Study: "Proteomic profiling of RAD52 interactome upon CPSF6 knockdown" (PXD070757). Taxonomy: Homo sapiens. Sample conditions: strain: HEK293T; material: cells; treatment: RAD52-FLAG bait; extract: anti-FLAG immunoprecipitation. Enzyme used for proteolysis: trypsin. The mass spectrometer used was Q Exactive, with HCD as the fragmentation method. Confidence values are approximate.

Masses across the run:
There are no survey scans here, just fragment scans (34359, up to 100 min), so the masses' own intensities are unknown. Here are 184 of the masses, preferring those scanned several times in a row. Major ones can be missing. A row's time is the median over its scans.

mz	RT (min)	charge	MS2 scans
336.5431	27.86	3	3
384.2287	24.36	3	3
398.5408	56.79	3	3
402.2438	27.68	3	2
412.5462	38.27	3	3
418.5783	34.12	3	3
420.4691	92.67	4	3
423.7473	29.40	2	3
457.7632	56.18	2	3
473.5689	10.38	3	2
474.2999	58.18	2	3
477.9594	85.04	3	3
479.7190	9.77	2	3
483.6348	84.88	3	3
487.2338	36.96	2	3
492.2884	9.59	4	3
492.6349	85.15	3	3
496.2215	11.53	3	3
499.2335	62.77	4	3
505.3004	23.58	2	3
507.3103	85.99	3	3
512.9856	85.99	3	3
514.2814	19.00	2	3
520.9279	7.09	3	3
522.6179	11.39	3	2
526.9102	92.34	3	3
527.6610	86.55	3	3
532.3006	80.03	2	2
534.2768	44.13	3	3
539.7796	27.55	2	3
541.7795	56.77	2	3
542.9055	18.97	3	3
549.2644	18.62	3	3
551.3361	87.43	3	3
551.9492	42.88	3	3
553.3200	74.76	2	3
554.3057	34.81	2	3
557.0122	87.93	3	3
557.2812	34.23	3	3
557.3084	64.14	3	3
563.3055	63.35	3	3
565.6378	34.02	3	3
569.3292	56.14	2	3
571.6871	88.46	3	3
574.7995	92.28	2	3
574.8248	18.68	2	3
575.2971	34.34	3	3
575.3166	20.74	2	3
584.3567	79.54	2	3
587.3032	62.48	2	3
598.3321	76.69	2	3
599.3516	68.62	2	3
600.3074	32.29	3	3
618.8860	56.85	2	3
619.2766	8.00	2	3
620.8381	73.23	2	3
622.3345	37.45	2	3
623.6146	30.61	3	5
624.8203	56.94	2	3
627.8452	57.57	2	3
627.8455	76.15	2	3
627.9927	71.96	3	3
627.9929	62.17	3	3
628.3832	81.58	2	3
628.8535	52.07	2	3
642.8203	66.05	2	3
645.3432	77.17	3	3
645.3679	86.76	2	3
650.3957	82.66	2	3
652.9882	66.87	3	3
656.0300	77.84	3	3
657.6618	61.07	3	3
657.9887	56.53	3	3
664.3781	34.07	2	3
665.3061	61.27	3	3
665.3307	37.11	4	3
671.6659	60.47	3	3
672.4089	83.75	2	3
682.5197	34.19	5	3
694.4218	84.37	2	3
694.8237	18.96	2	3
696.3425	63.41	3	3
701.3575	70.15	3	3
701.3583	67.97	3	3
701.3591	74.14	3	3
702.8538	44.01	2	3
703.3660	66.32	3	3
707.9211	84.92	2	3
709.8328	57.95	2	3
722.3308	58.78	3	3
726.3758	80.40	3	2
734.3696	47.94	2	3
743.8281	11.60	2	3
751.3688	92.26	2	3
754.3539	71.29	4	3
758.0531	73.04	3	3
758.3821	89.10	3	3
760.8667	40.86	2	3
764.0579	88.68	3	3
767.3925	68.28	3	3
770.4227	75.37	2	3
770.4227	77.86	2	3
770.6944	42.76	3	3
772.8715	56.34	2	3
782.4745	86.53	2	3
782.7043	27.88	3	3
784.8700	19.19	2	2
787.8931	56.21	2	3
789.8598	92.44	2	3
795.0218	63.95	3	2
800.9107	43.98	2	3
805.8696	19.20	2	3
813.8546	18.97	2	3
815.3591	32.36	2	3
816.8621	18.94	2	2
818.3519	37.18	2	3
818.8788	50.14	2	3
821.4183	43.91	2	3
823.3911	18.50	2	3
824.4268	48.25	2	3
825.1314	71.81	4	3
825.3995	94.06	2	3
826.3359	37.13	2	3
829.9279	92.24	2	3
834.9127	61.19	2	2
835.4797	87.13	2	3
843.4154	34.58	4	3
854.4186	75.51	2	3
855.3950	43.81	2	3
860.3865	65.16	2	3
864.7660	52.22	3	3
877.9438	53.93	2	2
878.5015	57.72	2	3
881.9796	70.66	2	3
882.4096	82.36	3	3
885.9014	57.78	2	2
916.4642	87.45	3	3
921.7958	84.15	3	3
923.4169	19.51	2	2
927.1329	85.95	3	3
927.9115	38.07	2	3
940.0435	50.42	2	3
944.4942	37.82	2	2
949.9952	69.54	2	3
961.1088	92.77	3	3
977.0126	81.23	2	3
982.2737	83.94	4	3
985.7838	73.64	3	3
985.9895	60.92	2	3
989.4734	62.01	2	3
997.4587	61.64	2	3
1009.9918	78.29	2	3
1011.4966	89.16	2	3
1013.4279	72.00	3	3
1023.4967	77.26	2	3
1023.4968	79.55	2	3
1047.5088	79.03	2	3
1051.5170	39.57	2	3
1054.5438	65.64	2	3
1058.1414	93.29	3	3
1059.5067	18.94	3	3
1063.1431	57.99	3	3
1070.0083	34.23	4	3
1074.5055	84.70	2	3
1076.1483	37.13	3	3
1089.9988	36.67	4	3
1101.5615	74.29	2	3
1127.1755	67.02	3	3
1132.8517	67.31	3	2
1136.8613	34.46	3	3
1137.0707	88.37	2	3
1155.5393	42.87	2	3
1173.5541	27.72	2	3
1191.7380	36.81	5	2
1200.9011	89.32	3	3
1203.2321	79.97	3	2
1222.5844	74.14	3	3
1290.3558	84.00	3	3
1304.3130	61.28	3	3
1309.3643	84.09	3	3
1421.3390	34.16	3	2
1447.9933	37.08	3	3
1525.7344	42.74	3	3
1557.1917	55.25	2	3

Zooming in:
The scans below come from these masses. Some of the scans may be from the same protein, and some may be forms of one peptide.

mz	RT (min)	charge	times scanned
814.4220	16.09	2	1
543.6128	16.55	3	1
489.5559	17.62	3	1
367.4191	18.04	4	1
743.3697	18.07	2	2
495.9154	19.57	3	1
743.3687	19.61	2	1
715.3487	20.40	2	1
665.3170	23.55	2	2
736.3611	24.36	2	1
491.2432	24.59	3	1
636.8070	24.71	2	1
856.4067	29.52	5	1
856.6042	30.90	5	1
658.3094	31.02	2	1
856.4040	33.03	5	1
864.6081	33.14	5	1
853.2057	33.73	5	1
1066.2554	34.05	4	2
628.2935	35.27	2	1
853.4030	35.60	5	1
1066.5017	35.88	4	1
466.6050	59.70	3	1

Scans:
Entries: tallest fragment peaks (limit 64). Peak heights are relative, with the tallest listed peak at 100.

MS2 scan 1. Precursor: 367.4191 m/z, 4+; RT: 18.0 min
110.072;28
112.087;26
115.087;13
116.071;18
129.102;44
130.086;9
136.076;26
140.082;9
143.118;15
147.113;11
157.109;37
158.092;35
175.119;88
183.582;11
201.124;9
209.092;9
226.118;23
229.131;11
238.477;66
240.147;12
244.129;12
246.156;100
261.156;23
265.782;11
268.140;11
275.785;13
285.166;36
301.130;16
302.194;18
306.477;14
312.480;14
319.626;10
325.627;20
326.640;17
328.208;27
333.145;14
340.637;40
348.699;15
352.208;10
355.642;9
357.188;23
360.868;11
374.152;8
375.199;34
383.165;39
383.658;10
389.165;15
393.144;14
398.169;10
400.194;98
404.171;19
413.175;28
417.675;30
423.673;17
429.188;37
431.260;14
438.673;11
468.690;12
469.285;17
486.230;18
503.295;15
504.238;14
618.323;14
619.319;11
Peptide: RQDLEPSVEEAR plus a calcium ion in place of two protons (+37.947 Da), site not determined [highly likely]
Source protein: DNA repair protein RAD52 homolog (RAD52, P43351)
Peak identities: y1+ = 175.12; y2+ = 246.16; y3+ = 375.20; y4+ = 504.24; b2+ = 285.17; b3+ = 400.19; b5++ = 340.64; b6++ = 389.17; y1-H2O+ = 157.11; y1-NH3+ = 158.09; y2-NH3+ = 229.13; y3-H2O+ = 357.19; y4-H2O+ = 486.23; y8-H2O++ = 468.69; b2-NH3+ = 268.14; b3-NH3+ = 383.17; b7-H2O++ = 423.67; Imm-R-NH3 = 112.09

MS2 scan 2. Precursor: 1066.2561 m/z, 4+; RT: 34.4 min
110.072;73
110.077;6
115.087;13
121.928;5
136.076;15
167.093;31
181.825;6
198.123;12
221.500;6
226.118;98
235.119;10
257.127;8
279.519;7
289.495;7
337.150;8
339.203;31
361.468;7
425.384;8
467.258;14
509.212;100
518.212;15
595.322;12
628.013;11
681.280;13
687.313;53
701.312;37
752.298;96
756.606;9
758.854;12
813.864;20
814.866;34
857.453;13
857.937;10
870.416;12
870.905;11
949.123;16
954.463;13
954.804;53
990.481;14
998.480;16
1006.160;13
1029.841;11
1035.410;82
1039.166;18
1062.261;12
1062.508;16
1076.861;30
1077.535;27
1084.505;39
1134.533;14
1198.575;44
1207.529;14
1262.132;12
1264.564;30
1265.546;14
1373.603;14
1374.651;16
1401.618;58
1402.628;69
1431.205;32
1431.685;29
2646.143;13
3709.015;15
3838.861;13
Peptide: YNSC[+57.0215]RPNMALGHPQLQQVTSPSRPSHAVIPADQDC[+57.0215]SSR [highly likely]
Source protein: DNA repair protein RAD52 homolog (RAD52, P43351)
Peak identities: y4+ = 509.21; y6+ = 752.30; y9+ = 1035.41; y9++ = 518.21; y18++ = 990.48; y20++ = 1084.51; y26++ = 1431.21; y26+++ = 954.46; b5+ = 681.28; b10+ = 1207.53; b11+ = 1264.56; b12+ = 1401.62; b12++ = 701.31; b14++ = 813.86; b15++ = 870.42; b17++ = 998.48; a3+ = 337.15; int PQ-CO = 198.12; int PQ = 226.12; int HP = 235.12; int QQ = 257.13; int PQL = 339.20; int PQLQ = 467.26; int PQLQQ = 595.32; Imm-H = 110.07; Imm-Y = 136.08; b12+ isotope = 1402.63

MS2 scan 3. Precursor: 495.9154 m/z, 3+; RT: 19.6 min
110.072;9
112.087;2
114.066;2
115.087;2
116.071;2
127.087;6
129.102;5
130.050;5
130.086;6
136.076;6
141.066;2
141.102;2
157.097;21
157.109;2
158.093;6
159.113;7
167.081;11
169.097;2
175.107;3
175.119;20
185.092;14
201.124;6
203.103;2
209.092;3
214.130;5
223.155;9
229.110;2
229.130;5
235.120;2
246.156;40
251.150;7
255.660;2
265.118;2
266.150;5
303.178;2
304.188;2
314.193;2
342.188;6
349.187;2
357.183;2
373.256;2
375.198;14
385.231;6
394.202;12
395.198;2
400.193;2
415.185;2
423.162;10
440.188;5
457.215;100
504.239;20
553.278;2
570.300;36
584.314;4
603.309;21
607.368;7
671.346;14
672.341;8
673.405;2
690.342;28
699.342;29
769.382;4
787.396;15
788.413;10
Relative to scan 1, the neutral mass is about 19.08 Da heavier. Recurring here: that scan's y1+, y2+, y3+ and y4+.
Peptide: [+57.0215]-RQDLEPSVEEAR [highly likely]
Source protein: DNA repair protein RAD52 homolog (RAD52, P43351)
Peak identities: y1+ = 175.12; y2+ = 246.16; y3+ = 375.20; y4+ = 504.24; y5+ = 603.31; y6+ = 690.34; y7+ = 787.40; y7++ = 394.20; b1+ = 214.13; b2+ = 342.19; b3+ = 457.22; b3++ = 229.11; b4+ = 570.30; b5+ = 699.34; y1-H2O+ = 157.11; y1-NH3+ = 158.09; y2-NH3+ = 229.13; y7-H2O+ = 769.38; b3-NH3+ = 440.19; b4-NH3+ = 553.28; a2+ = 314.19; a5+ = 671.35; int PS-CO = 157.10; int PS-H2O = 167.08; int PS = 185.09; Imm-R-NH3 = 112.09

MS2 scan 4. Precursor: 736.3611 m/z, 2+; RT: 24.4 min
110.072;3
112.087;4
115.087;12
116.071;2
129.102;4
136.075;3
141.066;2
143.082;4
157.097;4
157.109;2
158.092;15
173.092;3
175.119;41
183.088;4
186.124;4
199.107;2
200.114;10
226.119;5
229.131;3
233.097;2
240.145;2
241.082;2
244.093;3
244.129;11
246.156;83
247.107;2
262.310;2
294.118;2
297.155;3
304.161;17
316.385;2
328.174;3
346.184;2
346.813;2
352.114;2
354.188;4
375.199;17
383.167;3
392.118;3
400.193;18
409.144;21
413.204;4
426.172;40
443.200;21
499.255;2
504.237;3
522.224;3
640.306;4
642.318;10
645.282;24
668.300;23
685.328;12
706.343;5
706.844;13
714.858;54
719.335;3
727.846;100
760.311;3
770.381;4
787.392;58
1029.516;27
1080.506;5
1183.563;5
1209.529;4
Relative to scan 3, this peptide measures about 14.02 Da lighter. Shared peaks include scan 3's y1+, y2+, y3+, y4+ and y7+. Moved by the same mass: that scan's b1+ to 200.11, b2+ to 328.17, b3+ to 443.20, b5+ to 685.33.
Peptide: [+43.0058]-RQDLEPSVEEAR [highly likely]
Source protein: DNA repair protein RAD52 homolog (RAD52, P43351)
Peak identities: y1+ = 175.12; y2+ = 246.16; y3+ = 375.20; y4+ = 504.24; y7+ = 787.39; y9+ = 1029.52; b1+ = 200.11; b2+ = 328.17; b3+ = 443.20; b5+ = 685.33; y1-H2O+ = 157.11; y1-NH3+ = 158.09; y2-NH3+ = 229.13; b3-NH3+ = 426.17; b5-NH3+ = 668.30; b9-NH3+ = 1080.51; b10-NH3+ = 1209.53; b11-H2O++ = 640.31; precursor-NH3++ = 727.85; int QD = 244.09; int EPSV = 413.20; Imm-R-NH3 = 112.09

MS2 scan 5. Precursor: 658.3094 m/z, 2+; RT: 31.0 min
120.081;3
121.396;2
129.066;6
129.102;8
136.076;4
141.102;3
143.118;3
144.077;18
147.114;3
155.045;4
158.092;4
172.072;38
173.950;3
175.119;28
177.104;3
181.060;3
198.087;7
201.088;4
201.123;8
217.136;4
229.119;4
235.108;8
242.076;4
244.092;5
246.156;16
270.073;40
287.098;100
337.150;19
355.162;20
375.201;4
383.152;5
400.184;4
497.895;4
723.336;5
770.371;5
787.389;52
Relative to scan 4, the neutral mass is about 156.10 Da lighter. The peaks in common include scan 4's y1+, y2+, y3+ and y7+. Shifted by that mass: that scan's b2+ to 172.07 (b1+ here), b3+ to 287.10 (b2+ here).
Peptide: [+43.0058]-QDLEPSVEEAR [highly likely]
Source protein: DNA repair protein RAD52 homolog (RAD52, P43351)
Peak identities: y1+ = 175.12; y2+ = 246.16; y3+ = 375.20; y7+ = 787.39; b1+ = 172.07; b2+ = 287.10; b3+ = 400.18; y1-NH3+ = 158.09; y7-NH3+ = 770.37; b2-NH3+ = 270.07; b3-NH3+ = 383.15; a1+ = 144.08; int EA = 201.09; int DL-CO = 201.12; int DL = 229.12

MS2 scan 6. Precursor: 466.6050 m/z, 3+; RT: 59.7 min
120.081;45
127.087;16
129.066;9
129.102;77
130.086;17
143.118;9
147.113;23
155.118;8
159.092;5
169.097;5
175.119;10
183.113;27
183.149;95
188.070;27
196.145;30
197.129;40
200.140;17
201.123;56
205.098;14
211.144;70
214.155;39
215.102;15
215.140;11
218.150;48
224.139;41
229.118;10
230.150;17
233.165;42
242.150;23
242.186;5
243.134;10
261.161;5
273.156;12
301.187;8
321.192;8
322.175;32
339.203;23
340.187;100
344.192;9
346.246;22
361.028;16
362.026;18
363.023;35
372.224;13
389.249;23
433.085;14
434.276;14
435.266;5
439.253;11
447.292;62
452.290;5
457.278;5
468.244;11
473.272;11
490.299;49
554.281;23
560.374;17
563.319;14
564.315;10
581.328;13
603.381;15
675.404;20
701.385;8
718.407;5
Peptide: QLPLEVDLTK[+43.0058]AK [highly likely]
Source protein: DNA repair protein RAD52 homolog (RAD52, P43351)
Peak identities: y1+ = 147.11; y2+ = 218.15; y3+ = 389.25; y4+ = 490.30; y5+ = 603.38; y6+ = 718.41; b2+ = 242.15; b3+ = 339.20; b4+ = 452.29; b5+ = 581.33; y1-H2O+ = 129.10; y1-NH3+ = 130.09; y2-H2O+ = 200.14; y2-NH3+ = 201.12; y3-NH3+ = 372.22; y4-NH3+ = 473.27; y6-NH3+ = 701.39; b2-H2O+ = 224.14; b3-H2O+ = 321.19; b3-NH3+ = 322.18; b4-H2O+ = 434.28; b4-NH3+ = 435.27; b5-H2O+ = 563.32; a2+ = 214.16; int PLE = 340.19; int TK[+43.0058]A = 344.19; int PLEV = 439.25; int LTK[+43.0058]A = 457.28; int PLEVD = 554.28

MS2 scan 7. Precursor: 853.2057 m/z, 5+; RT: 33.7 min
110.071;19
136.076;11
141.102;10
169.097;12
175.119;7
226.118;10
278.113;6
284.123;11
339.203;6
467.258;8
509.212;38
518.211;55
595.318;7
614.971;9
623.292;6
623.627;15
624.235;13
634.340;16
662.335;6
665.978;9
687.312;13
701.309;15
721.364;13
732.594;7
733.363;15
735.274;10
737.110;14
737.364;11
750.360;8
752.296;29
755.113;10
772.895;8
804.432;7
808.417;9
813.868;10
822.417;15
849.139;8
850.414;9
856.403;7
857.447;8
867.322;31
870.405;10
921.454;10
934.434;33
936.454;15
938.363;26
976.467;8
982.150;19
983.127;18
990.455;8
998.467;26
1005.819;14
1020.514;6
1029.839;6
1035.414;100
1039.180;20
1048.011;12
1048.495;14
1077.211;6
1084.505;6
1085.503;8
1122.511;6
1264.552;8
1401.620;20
Same neutral mass as scan 2, in a different charge state. Shared peaks include scan 2's b14++, b15++, b17++, y4+, y6+, y9+, y9++ and y20++.
Peptide: YNSC[+57.0215]RPNMALGHPQLQQVTSPSRPSHAVIPADQDC[+57.0215]SSR [almost certain]
Source protein: DNA repair protein RAD52 homolog (RAD52, P43351)
Peak identities: y1+ = 175.12; y4+ = 509.21; y5+ = 624.24; y6+ = 752.30; y7+ = 867.32; y8+ = 938.36; y9+ = 1035.41; y9++ = 518.21; y20++ = 1084.51; b2+ = 278.11; b11+ = 1264.55; b12+ = 1401.62; b12++ = 701.31; b14++ = 813.87; b15++ = 870.41; b16++ = 934.43; b16+++ = 623.29; b17++ = 998.47; b17+++ = 665.98; b18++ = 1048.01; b25+++ = 936.45; b26+++ = 982.15; b27+++ = 1005.82; y6-NH3+ = 735.27; int PA-CO = 141.10; int PA = 169.10; int PQ = 226.12; int PAD = 284.12; int PQL = 339.20; int PQLQ = 467.26; int PQLQQ = 595.32; int PSRPSH = 662.34; Imm-H = 110.07; Imm-Y = 136.08

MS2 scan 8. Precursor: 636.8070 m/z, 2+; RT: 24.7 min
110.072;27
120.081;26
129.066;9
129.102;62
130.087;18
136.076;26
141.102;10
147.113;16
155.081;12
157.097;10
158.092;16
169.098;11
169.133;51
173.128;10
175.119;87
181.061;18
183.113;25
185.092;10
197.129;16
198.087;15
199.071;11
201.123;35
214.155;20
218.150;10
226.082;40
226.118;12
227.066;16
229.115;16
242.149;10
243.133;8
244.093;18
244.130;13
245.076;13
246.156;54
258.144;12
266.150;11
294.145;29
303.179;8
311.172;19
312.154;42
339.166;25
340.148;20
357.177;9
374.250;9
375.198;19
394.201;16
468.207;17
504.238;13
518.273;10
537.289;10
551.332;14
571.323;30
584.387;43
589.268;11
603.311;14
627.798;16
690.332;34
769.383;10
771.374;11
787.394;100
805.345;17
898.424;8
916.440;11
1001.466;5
Compared with scan 5, this peptide measures about 43.00 Da lighter. The peaks in common include that scan's y1+, y2+, y3+ and y7+. Shifted by that mass: scan 5's b2+ to 244.09, b3+ to 357.18.
Peptide: QDLEPSVEEAR [almost certain]
Source protein: DNA repair protein RAD52 homolog (RAD52, P43351)
Peak identities: y1+ = 175.12; y2+ = 246.16; y3+ = 375.20; y4+ = 504.24; y5+ = 603.31; y7+ = 787.39; y7++ = 394.20; y8+ = 916.44; b2+ = 244.09; b3+ = 357.18; b8+ = 898.42; y1-NH3+ = 158.09; b2-H2O+ = 226.08; b2-NH3+ = 227.07; b3-H2O+ = 339.17; b3-NH3+ = 340.15; b4-H2O+ = 468.21; precursor-H2O++ = 627.80; int PS-CO = 157.10; int PS = 185.09; int LE = 243.13

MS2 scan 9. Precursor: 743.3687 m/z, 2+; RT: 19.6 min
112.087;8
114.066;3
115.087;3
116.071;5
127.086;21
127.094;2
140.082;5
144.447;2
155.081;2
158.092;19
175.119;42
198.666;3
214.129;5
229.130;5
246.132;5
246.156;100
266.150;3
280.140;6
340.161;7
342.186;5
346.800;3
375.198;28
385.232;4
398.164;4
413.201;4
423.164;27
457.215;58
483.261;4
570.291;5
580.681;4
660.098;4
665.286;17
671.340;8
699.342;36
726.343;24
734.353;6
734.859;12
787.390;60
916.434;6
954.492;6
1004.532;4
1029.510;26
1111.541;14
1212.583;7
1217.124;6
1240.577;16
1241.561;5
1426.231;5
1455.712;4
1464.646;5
Same neutral mass as scan 3, in a different charge state and at about the same time. Shared peaks include that scan's b2+, b3+, b4+, b5+, y1+, y2+, y3+ and y7+.
Peptide: [+57.0215]-RQDLEPSVEEAR [highly likely]
Source protein: DNA repair protein RAD52 homolog (RAD52, P43351)
Peak identities: y1+ = 175.12; y2+ = 246.16; y3+ = 375.20; y7+ = 787.39; y8+ = 916.43; y9+ = 1029.51; b1+ = 214.13; b2+ = 342.19; b3+ = 457.22; b4+ = 570.29; b5+ = 699.34; b9+ = 1111.54; b10+ = 1240.58; y1-NH3+ = 158.09; y2-NH3+ = 229.13; a10+ = 1212.58; precursor-H2O++ = 734.35; precursor-NH3++ = 734.86; int EPSV = 413.20; Imm-R-NH3 = 112.09

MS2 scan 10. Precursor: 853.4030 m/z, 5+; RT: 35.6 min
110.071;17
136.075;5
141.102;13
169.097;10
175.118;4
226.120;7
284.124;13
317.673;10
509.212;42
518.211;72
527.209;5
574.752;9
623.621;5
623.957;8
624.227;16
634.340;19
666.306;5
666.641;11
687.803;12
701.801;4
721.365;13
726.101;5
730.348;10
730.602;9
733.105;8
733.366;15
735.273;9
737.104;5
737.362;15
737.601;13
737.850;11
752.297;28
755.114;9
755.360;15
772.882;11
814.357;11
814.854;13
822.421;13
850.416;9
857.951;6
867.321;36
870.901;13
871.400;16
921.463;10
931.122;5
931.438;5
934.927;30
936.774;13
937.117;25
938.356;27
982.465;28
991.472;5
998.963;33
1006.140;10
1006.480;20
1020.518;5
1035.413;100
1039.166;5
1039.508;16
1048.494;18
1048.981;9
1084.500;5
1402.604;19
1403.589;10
Compared with scan 2, this peptide measures about 0.98 Da heavier. Shared peaks include scan 2's y4+, y6+, y9+, y9++ and y20++. Shifted by that mass, divided by the ion's charge: that scan's b12+ to 1402.60, b12++ to 701.80, b14++ to 814.36, b15++ to 870.90, b17++ to 998.96.
Peptide: YN[+0.9840]SC[+57.0215]RPNMALGHPQLQQVTSPSRPSHAVIPADQDC[+57.0215]SSR [about even]; alternatively YNSC[+57.0215]RPN[+0.9840]MALGHPQLQQVTSPSRPSHAVIPADQDC[+57.0215]SSR [less likely]
The site of the modification is ambiguous.
Source protein: DNA repair protein RAD52 homolog (RAD52, P43351)
Peak identities, assuming the first: y1+ = 175.12; y4+ = 509.21; y6+ = 752.30; y7+ = 867.32; y8+ = 938.36; y9+ = 1035.41; y9++ = 518.21; y10++ = 574.75; y20++ = 1084.50; b12+ = 1402.60; b12++ = 701.80; b14++ = 814.36; b15++ = 870.90; b16++ = 934.93; b16+++ = 623.62; b17++ = 998.96; b17+++ = 666.31; b18++ = 1048.49; b25+++ = 936.77; b26+++ = 982.47; b27+++ = 1006.14; b28+++ = 1039.17; y6-NH3+ = 735.27; int PA-CO = 141.10; int PA = 169.10; int PQ = 226.12; int PAD = 284.12; int PADQD = 527.21; Imm-H = 110.07; Imm-Y = 136.08; b16+++ isotope = 623.96; b17+++ isotope = 666.64; b14++ isotope = 814.85; b15++ isotope = 871.40; b25+++ isotope = 937.12; b27+++ isotope = 1006.48; b28+++ isotope = 1039.51

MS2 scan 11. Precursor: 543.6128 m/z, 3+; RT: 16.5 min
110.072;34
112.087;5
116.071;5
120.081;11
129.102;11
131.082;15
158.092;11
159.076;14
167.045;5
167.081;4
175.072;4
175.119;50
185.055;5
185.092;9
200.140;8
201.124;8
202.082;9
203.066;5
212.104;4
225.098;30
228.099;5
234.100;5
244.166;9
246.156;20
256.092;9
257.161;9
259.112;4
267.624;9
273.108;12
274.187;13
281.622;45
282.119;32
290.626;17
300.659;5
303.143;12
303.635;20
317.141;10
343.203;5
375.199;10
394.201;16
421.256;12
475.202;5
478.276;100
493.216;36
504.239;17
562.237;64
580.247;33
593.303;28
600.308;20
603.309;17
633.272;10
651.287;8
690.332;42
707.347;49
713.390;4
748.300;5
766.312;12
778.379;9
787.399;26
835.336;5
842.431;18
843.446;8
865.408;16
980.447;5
Compared with scan 3, this peptide measures about 143.09 Da heavier. Shared peaks include that scan's y1+, y2+, y3+, y4+, y5+, y6+, y7+ and y7++. Shifted by that mass, divided by the ion's charge: scan 3's b3+ to 600.31 (b5+ here), b3++ to 300.66 (b5++ here), b4+ to 713.39 (b6+ here), b5+ to 842.43 (b7+ here).
Peptide: AKRQ[+0.9840]DLEPSVEEAR [highly likely]
Source protein: DNA repair protein RAD52 homolog (RAD52, P43351)
Peak identities: y1+ = 175.12; y2+ = 246.16; y3+ = 375.20; y4+ = 504.24; y5+ = 603.31; y6+ = 690.33; y7+ = 787.40; y7++ = 394.20; b2+ = 200.14; b5+ = 600.31; b5++ = 300.66; b6+ = 713.39; b7+ = 842.43; y1-NH3+ = 158.09; Imm-R-NH3 = 112.09

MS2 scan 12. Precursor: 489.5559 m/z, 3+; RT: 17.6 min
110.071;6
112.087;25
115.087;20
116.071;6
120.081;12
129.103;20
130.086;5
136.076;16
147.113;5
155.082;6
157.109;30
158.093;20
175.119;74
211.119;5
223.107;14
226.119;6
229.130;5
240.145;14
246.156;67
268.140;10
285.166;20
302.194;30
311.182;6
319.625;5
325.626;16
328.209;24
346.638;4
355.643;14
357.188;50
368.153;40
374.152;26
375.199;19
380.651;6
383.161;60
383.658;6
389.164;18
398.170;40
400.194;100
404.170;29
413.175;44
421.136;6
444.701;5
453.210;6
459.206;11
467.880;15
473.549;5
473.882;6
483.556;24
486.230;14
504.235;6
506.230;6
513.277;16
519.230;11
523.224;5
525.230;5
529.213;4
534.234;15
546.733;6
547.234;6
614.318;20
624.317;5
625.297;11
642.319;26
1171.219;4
Same neutral mass and time as scan 1, whose b2+, b3+, b6++, y2+, y3+ and y4+ recur. So this is probably the same peptide, though this scan can't settle it alone.
Peptide: unknown

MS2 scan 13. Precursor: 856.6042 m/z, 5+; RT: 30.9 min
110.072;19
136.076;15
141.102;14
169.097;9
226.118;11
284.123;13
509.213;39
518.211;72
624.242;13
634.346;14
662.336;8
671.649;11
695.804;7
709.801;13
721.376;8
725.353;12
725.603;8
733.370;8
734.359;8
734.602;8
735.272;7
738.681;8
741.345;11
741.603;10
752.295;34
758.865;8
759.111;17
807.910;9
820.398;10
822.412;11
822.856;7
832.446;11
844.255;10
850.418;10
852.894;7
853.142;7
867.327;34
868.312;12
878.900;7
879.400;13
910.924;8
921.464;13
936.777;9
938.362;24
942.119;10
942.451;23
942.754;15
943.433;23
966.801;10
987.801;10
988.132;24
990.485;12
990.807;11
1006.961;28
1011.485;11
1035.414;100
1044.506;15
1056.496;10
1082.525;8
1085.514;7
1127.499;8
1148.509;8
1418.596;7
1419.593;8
Relative to scan 2, the neutral mass is about 16.99 Da heavier. Shared peaks include that scan's y4+, y6+, y9+, y9++ and y18++. Shifted by that mass, divided by the ion's charge: scan 2's b12+ to 1418.60, b12++ to 709.80, b15++ to 878.90, b17++ to 1006.96.
Peptide: YN[+0.9840]SC[+57.0215]RPNM[+15.9949]ALGHPQLQQVTSPSRPSHAVIPADQDC[+57.0215]SSR [about even]; alternatively YNSC[+57.0215]RPN[+0.9840]M[+15.9949]ALGHPQLQQVTSPSRPSHAVIPADQDC[+57.0215]SSR [less likely]
The site of the modification is ambiguous.
Source protein: DNA repair protein RAD52 homolog (RAD52, P43351)
Peak identities, assuming the first: y4+ = 509.21; y5+ = 624.24; y6+ = 752.30; y7+ = 867.33; y8+ = 938.36; y9+ = 1035.41; y9++ = 518.21; y10+ = 1148.51; y18++ = 990.49; b12+ = 1418.60; b12++ = 709.80; b15++ = 878.90; b17++ = 1006.96; b17+++ = 671.65; b18++ = 1056.50; b25+++ = 942.12; b26+++ = 987.80; b27+++ = 1011.49; b28+++ = 1044.51; y6-NH3+ = 735.27; int PA-CO = 141.10; int PA = 169.10; int PQ = 226.12; int PAD = 284.12; int PSRPSH = 662.34; Imm-H = 110.07; Imm-Y = 136.08; b15++ isotope = 879.40; b25+++ isotope = 942.45; b26+++ isotope = 988.13; b12+ isotope = 1419.59

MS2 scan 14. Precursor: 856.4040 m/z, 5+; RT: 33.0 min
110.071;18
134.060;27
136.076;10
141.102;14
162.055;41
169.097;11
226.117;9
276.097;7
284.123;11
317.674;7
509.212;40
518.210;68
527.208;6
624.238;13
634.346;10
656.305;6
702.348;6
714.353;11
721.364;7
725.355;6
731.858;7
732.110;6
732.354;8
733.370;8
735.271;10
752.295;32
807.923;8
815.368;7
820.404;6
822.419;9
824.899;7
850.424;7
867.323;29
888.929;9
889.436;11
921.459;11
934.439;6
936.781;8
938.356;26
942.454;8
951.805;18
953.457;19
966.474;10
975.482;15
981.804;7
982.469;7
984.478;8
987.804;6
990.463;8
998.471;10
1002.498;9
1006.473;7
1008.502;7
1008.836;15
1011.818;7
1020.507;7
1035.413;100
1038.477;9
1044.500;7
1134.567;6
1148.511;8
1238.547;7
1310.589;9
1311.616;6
Compared with scan 2, this peptide measures about 15.99 Da heavier. The peaks in common include scan 2's y4+, y6+, y9+, y9++ and y18++. Shifted by that mass, divided by the ion's charge: scan 2's b17++ to 1006.47.
Peptide: YNSC[+57.0215]RPNM[+15.9949]ALGHPQLQQVTSPSRPSHAVIPADQDC[+57.0215]SSR [highly likely]
Source protein: DNA repair protein RAD52 homolog (RAD52, P43351)
Peak identities: y4+ = 509.21; y5+ = 624.24; y6+ = 752.30; y7+ = 867.32; y8+ = 938.36; y9+ = 1035.41; y9++ = 518.21; y10+ = 1148.51; y18++ = 990.46; b17++ = 1006.47; b35+++ = 1310.59; y6-NH3+ = 735.27; b23-NH3++ = 1311.62; int PA-CO = 141.10; int PA = 169.10; int PQ = 226.12; int PAD = 284.12; int PADQD = 527.21; Imm-H = 110.07; Imm-Y = 136.08

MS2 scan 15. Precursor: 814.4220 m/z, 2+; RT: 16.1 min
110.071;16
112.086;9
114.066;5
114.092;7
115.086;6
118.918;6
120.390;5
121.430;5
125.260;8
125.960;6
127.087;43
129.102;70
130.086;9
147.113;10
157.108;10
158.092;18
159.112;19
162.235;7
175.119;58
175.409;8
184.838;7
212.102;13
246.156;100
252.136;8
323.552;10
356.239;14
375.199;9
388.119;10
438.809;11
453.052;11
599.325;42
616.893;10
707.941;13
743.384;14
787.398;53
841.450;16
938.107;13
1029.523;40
Relative to scan 11, the neutral mass is about 0.99 Da lighter. The peaks in common include that scan's y1+, y2+, y3+ and y7+. Shifted by that mass: that scan's b5+ to 599.33, b7+ to 841.45.
Peptide: AKRQDLEPSVEEAR [highly likely]
Source protein: DNA repair protein RAD52 homolog (RAD52, P43351)
Peak identities: y1+ = 175.12; y2+ = 246.16; y3+ = 375.20; y7+ = 787.40; y9+ = 1029.52; b3+ = 356.24; b5+ = 599.33; b7+ = 841.45; y1-H2O+ = 157.11; y1-NH3+ = 158.09; Imm-R-NH3 = 112.09

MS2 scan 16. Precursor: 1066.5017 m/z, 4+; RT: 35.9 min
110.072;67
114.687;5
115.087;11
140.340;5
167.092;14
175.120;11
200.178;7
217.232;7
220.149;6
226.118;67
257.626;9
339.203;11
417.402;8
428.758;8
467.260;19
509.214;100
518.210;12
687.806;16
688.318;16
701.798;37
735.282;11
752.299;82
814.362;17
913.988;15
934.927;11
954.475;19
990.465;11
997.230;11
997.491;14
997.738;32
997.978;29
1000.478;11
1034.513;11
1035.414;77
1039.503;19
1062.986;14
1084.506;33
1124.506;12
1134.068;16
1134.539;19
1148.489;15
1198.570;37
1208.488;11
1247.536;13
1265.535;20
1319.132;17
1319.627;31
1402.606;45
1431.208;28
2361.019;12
Compared with scan 2, the neutral mass is about 0.98 Da heavier. Recurring here: scan 2's y4+, y6+, y9+, y9++, y18++, y20++, y26++ and y26+++. Moved by the same mass, divided by the ion's charge: that scan's b11+ to 1265.54, b12+ to 1402.61, b12++ to 701.80, b14++ to 814.36.
Peptide: YN[+0.9840]SC[+57.0215]RPNMALGHPQLQQVTSPSRPSHAVIPADQDC[+57.0215]SSR [about even]; alternatively YNSC[+57.0215]RPN[+0.9840]MALGHPQLQQVTSPSRPSHAVIPADQDC[+57.0215]SSR [less likely]
The site of the modification is ambiguous.
Source protein: DNA repair protein RAD52 homolog (RAD52, P43351)
Peak identities, assuming the first: y1+ = 175.12; y4+ = 509.21; y6+ = 752.30; y9+ = 1035.41; y9++ = 518.21; y10+ = 1148.49; y18++ = 990.47; y20++ = 1084.51; y21++ = 1134.07; y26++ = 1431.21; y26+++ = 954.48; b11+ = 1265.54; b12+ = 1402.61; b12++ = 701.80; b14++ = 814.36; b16++ = 934.93; y6-NH3+ = 735.28; b11-H2O+ = 1247.54; b18-H2O++ = 1039.50; int PQ = 226.12; int PQL = 339.20; int PQLQ = 467.26; Imm-H = 110.07

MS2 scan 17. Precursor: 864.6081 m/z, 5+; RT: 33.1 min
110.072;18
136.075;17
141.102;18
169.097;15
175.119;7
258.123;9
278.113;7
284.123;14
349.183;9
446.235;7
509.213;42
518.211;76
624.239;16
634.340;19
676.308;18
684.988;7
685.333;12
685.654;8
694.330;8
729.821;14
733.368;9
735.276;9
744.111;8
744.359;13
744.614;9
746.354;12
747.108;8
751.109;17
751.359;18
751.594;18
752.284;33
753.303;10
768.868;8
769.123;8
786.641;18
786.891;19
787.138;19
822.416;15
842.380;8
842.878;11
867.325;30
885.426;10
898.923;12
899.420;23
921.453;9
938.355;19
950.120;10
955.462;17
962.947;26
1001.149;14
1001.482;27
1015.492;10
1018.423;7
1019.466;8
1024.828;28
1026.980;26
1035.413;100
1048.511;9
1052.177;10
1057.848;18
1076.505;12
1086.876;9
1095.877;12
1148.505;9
Peptide: YNSC[+57.0215]RPNMALGH[+57.0215]PQLQQVTSPSRPSHAVIPADQDC[+57.0215]SSR [less likely]; alternatively YNSC[+57.0215]RPNM[+57.0215]ALGHPQLQQVTSPSRPSHAVIPADQDC[+57.0215]SSR [less likely]; alternatively [+57.0215]-YNSC[+57.0215]RPNMALGHPQLQQVTSPSRPSHAVIPADQDC[+57.0215]SSR [less likely]
The site of the modification is ambiguous.
Source protein: DNA repair protein RAD52 homolog (RAD52, P43351), if the peptide is right
Peak identities, assuming the first: y1+ = 175.12; y3+ = 349.18; y4+ = 509.21; y5+ = 624.24; y7+ = 867.33; y8+ = 938.36; y9+ = 1035.41; y9++ = 518.21; y10+ = 1148.51; b2+ = 278.11; b12++ = 729.82; b14++ = 842.38; b15++ = 898.92; b16++ = 962.95; b17++ = 1026.98; b17+++ = 684.99; b18++ = 1076.51; b25+++ = 955.46; b26+++ = 1001.15; b27+++ = 1024.83; b28+++ = 1057.85; y6-NH3+ = 735.28; int PA-CO = 141.10; int PA = 169.10; int PAD = 284.12; Imm-H = 110.07; Imm-Y = 136.08; b14++ isotope = 842.88; b15++ isotope = 899.42; b26+++ isotope = 1001.48

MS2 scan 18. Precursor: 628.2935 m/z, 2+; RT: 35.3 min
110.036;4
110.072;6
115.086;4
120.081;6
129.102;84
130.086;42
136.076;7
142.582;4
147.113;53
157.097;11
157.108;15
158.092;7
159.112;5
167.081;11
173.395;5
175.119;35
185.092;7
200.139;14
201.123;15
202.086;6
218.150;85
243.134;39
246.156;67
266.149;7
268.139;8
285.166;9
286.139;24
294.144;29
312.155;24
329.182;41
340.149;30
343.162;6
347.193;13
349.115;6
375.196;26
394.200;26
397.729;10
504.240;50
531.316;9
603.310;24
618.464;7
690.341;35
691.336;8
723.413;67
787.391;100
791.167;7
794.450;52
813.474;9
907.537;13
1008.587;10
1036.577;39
Compared with scan 8, this peptide measures about 17.03 Da lighter. The peaks in common include that scan's y1+, y2+, y3+, y4+, y5+, y7+ and y7++. Moved by the same mass: that scan's b3+ to 340.15.
Peptide: [-17.0265]-QDLEPSVEEAR [almost certain]
Source protein: DNA repair protein RAD52 homolog (RAD52, P43351)
Peak identities: y1+ = 175.12; y2+ = 246.16; y3+ = 375.20; y4+ = 504.24; y5+ = 603.31; y6+ = 690.34; y7+ = 787.39; y7++ = 394.20; b3+ = 340.15; y1-H2O+ = 157.11; y1-NH3+ = 158.09; a3+ = 312.16
Likely co-fragmented peptide: RQPILDAIEAK (2+), giving y1+ = 147.11; y2+ = 218.15; b2+ = 285.17; y3+ = 347.19; y5+ = 531.32; b6+ = 723.41; b7+ = 794.45; b8+ = 907.54; b9+ = 1036.58

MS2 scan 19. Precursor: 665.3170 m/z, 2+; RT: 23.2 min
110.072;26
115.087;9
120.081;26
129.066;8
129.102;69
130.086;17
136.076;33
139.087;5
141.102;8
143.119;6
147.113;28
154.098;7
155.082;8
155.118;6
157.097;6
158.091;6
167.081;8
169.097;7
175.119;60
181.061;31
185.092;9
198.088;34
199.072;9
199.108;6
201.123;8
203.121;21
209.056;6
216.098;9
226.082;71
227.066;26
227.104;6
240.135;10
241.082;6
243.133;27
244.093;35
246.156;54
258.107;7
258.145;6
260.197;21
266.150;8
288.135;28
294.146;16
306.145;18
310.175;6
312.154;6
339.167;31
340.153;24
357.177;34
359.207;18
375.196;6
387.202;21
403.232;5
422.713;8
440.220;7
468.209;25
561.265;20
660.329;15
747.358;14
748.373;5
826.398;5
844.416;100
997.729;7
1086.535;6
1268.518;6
Against scan 8, the neutral mass is about 57.02 Da heavier. Recurring here: scan 8's b2+, b3+, y1+, y2+ and y3+. Shifted by that mass, divided by the ion's charge: that scan's y4+ to 561.27, y5+ to 660.33, y7+ to 844.42, y7++ to 422.71.
Peptide: QDLEPSVE[+57.0215]EAR [more likely than not]; alternatively QDLEPSVEE[+57.0215]AR [less likely]
The site of the modification is ambiguous.
Source protein: DNA repair protein RAD52 homolog (RAD52, P43351), if the peptide is right
Peak identities, assuming the first: y1+ = 175.12; y2+ = 246.16; y3+ = 375.20; y4+ = 561.27; y5+ = 660.33; y6+ = 747.36; y7+ = 844.42; y7++ = 422.71; y9+ = 1086.54; b2+ = 244.09; b3+ = 357.18; y1-NH3+ = 158.09; y7-H2O+ = 826.40; b2-H2O+ = 226.08; b2-NH3+ = 227.07; b3-H2O+ = 339.17; b3-NH3+ = 340.15; b4-H2O+ = 468.21; a2+ = 216.10; int PS-CO = 157.10; int PS-H2O = 167.08; int PS = 185.09; int EP-CO = 199.11; int EP = 227.10; int LE = 243.13

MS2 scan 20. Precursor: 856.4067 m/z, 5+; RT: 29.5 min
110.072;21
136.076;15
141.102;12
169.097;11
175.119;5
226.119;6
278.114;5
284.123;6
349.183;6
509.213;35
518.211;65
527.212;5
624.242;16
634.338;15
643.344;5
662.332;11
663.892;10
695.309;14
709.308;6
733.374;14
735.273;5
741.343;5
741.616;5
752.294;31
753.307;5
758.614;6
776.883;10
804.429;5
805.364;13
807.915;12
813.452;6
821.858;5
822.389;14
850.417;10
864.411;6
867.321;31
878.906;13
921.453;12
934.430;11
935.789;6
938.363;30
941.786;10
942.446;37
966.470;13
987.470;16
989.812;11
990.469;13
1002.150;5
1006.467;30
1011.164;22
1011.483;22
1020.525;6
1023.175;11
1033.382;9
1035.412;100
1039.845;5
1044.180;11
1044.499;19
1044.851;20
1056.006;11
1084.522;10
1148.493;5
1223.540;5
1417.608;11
Same precursor as scan 14, but 4 min earlier. The peaks in common include that scan's y5+, y6+, y7+, y8+, y9+, y9++, y10+ and y18++.
Peptide: YNSC[+57.0215]RPNM[+15.9949]ALGHPQLQQVTSPSRPSHAVIPADQDC[+57.0215]SSR [almost certain]
Source protein: DNA repair protein RAD52 homolog (RAD52, P43351)
Peak identities: y1+ = 175.12; y3+ = 349.18; y4+ = 509.21; y5+ = 624.24; y6+ = 752.29; y7+ = 867.32; y8+ = 938.36; y9+ = 1035.41; y9++ = 518.21; y10+ = 1148.49; y18++ = 990.47; y20++ = 1084.52; b2+ = 278.11; b10+ = 1223.54; b12+ = 1417.61; b12++ = 709.31; b14++ = 821.86; b16++ = 942.45; b17++ = 1006.47; b18++ = 1056.01; b25+++ = 941.79; b26+++ = 987.47; b27+++ = 1011.16; b28+++ = 1044.18; y6-NH3+ = 735.27; int PA-CO = 141.10; int PA = 169.10; int PQ = 226.12; int PAD = 284.12; int PADQD = 527.21; int PSRPSH = 662.33; Imm-H = 110.07; Imm-Y = 136.08

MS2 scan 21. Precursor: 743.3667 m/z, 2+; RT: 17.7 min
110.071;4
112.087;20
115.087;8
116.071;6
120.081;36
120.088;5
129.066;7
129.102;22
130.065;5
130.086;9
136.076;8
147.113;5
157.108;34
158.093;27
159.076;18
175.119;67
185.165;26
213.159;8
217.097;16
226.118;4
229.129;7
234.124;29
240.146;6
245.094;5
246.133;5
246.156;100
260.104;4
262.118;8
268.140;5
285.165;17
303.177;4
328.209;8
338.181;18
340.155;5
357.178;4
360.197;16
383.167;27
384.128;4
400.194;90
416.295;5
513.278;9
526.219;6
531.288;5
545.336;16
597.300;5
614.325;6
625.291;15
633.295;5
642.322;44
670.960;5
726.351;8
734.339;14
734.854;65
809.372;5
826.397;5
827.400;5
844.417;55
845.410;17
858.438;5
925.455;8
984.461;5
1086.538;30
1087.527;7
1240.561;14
Peptide: RQDLEPSVE[+57.0215]EAR [less likely]; alternatively RQDLEPSVEE[+57.0215]AR [less likely]
The site of the modification is ambiguous.
Source protein: DNA repair protein RAD52 homolog (RAD52, P43351), if the peptide is right
Peak identities, assuming the first: y1+ = 175.12; y2+ = 246.16; y7+ = 844.42; y9+ = 1086.54; b2+ = 285.17; b3+ = 400.19; b4+ = 513.28; b5+ = 642.32; b7+ = 826.40; b10+ = 1240.56; y1-H2O+ = 157.11; y1-NH3+ = 158.09; y2-NH3+ = 229.13; y7-NH3+ = 827.40; b2-NH3+ = 268.14; b3-NH3+ = 383.17; b5-NH3+ = 625.29; b7-NH3+ = 809.37; a5+ = 614.33; precursor-NH3++ = 734.85; int QDL = 357.18; Imm-R-NH3 = 112.09

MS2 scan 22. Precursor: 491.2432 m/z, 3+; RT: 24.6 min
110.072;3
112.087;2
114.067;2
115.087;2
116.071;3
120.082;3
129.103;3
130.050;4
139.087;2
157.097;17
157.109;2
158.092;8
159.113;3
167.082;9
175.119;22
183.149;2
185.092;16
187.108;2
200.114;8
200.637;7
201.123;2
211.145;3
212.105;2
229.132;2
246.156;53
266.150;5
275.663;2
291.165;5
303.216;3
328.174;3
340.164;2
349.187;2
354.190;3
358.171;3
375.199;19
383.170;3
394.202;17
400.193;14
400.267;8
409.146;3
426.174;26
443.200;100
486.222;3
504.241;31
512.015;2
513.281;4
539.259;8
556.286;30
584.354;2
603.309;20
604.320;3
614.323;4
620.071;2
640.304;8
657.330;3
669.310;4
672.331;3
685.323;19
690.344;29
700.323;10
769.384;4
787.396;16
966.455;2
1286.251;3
The same neutral mass as scan 4, at another charge and at about the same time. Recurring here: that scan's b2+, b3+, b5+, y1+, y2+, y3+, y4+ and y7+.
Peptide: [+43.0058]-RQDLEPSVEEAR [highly likely]
Source protein: DNA repair protein RAD52 homolog (RAD52, P43351)
Peak identities: y1+ = 175.12; y2+ = 246.16; y3+ = 375.20; y4+ = 504.24; y5+ = 603.31; y6+ = 690.34; y7+ = 787.40; y7++ = 394.20; b1+ = 200.11; b2+ = 328.17; b3+ = 443.20; b4+ = 556.29; b5+ = 685.32; y1-H2O+ = 157.11; y1-NH3+ = 158.09; y2-NH3+ = 229.13; y3-NH3+ = 358.17; y6-H2O+ = 672.33; y7-H2O+ = 769.38; b3-NH3+ = 426.17; b4-NH3+ = 539.26; b11-H2O++ = 640.30; a5+ = 657.33; int PS-CO = 157.10; int SV-CO = 159.11; int PS-H2O = 167.08; int PS = 185.09; int SV = 187.11; int QDLE = 486.22; Imm-R-NH3 = 112.09

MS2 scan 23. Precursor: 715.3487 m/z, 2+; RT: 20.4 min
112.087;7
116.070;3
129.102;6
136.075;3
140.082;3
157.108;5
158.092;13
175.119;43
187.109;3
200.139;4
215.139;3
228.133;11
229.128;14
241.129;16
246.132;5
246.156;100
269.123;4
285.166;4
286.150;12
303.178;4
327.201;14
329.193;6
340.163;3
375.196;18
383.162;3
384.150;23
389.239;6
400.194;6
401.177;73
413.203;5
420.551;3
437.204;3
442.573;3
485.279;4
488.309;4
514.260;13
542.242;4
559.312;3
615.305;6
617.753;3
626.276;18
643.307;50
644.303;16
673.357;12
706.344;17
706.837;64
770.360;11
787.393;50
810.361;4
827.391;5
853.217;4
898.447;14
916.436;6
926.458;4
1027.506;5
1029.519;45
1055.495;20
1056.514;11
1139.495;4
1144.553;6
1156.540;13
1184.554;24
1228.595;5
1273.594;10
Relative to scan 9, this peptide measures about 56.04 Da lighter. The peaks in common include scan 9's y1+, y2+, y3+, y7+, y8+ and y9+. Shifted by that mass: that scan's b2+ to 286.15, b3+ to 401.18, b4+ to 514.26, b5+ to 643.31, b9+ to 1055.50.
Peptide: RQ[+0.9840]DLEPSVEEAR [almost certain]
Source protein: DNA repair protein RAD52 homolog (RAD52, P43351)
Peak identities: y1+ = 175.12; y2+ = 246.16; y3+ = 375.20; y7+ = 787.39; y8+ = 916.44; y9+ = 1029.52; y10+ = 1144.55; y11+ = 1273.59; b2+ = 286.15; b3+ = 401.18; b4+ = 514.26; b5+ = 643.31; b7+ = 827.39; b8+ = 926.46; b9+ = 1055.50; b10+ = 1184.55; y1-H2O+ = 157.11; y1-NH3+ = 158.09; y2-NH3+ = 229.13; y7-NH3+ = 770.36; b2-NH3+ = 269.12; b3-H2O+ = 383.16; b3-NH3+ = 384.15; b5-NH3+ = 626.28; b7-NH3+ = 810.36; a5+ = 615.31; a9+ = 1027.51; a10+ = 1156.54; precursor-H2O++ = 706.34; precursor-NH3++ = 706.84; int SV = 187.11; int EPSV = 413.20; int PSVEE = 542.24; Imm-R-NH3 = 112.09

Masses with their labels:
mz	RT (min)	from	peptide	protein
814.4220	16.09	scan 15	AKRQDLEPSVEEAR	RAD52
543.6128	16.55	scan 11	AKRQ[+0.9840]DLEPSVEEAR	RAD52
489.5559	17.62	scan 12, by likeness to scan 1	RQDLEPSVEEAR plus a calcium ion in place of two protons (+37.947 Da), site not determined	RAD52
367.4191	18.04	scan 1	RQDLEPSVEEAR plus a calcium ion in place of two protons (+37.947 Da), site not determined	RAD52
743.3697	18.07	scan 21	RQDLEPSVE[+57.0215]EAR (only a guess)	RAD52, if the peptide is right
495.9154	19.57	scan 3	[+57.0215]-RQDLEPSVEEAR	RAD52
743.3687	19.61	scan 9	[+57.0215]-RQDLEPSVEEAR	RAD52
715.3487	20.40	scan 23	RQ[+0.9840]DLEPSVEEAR	RAD52
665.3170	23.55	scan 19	QDLEPSVE[+57.0215]EAR (uncertain)	RAD52, if the peptide is right
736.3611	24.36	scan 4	[+43.0058]-RQDLEPSVEEAR	RAD52
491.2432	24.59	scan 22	[+43.0058]-RQDLEPSVEEAR	RAD52
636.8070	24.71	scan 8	QDLEPSVEEAR	RAD52
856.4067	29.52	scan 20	YNSC[+57.0215]RPNM[+15.9949]ALGHPQLQQVTSPSRPSHAVIPADQDC[+57.0215]SSR	RAD52
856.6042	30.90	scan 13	YN[+0.9840]SC[+57.0215]RPNM[+15.9949]ALGHPQLQQVTSPSRPSHAVIPADQDC[+57.0215]SSR (site uncertain)	RAD52
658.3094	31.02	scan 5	[+43.0058]-QDLEPSVEEAR	RAD52
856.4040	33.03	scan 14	YNSC[+57.0215]RPNM[+15.9949]ALGHPQLQQVTSPSRPSHAVIPADQDC[+57.0215]SSR	RAD52
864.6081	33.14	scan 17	YNSC[+57.0215]RPNMALGH[+57.0215]PQLQQVTSPSRPSHAVIPADQDC[+57.0215]SSR (only a guess)	RAD52, if the peptide is right
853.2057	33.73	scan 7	YNSC[+57.0215]RPNMALGHPQLQQVTSPSRPSHAVIPADQDC[+57.0215]SSR	RAD52
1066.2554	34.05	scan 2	YNSC[+57.0215]RPNMALGHPQLQQVTSPSRPSHAVIPADQDC[+57.0215]SSR	RAD52
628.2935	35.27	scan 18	[-17.0265]-QDLEPSVEEAR	RAD52
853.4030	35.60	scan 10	YN[+0.9840]SC[+57.0215]RPNMALGHPQLQQVTSPSRPSHAVIPADQDC[+57.0215]SSR (site uncertain)	RAD52
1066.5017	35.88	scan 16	YN[+0.9840]SC[+57.0215]RPNMALGHPQLQQVTSPSRPSHAVIPADQDC[+57.0215]SSR (site uncertain)	RAD52
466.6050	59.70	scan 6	QLPLEVDLTK[+43.0058]AK	RAD52

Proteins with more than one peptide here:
- Scans 1, 2, 3, 4, 5, 6, 7, 8, 9, 10, 11, 13, 14, 15, 16, 18, 20, 22 and 23: 5 peptides of DNA repair protein RAD52 homolog (RAD52, P43351). These scans cover residues 181-242 of its 418 residues. Scans 17, 19 and 21 may belong here too.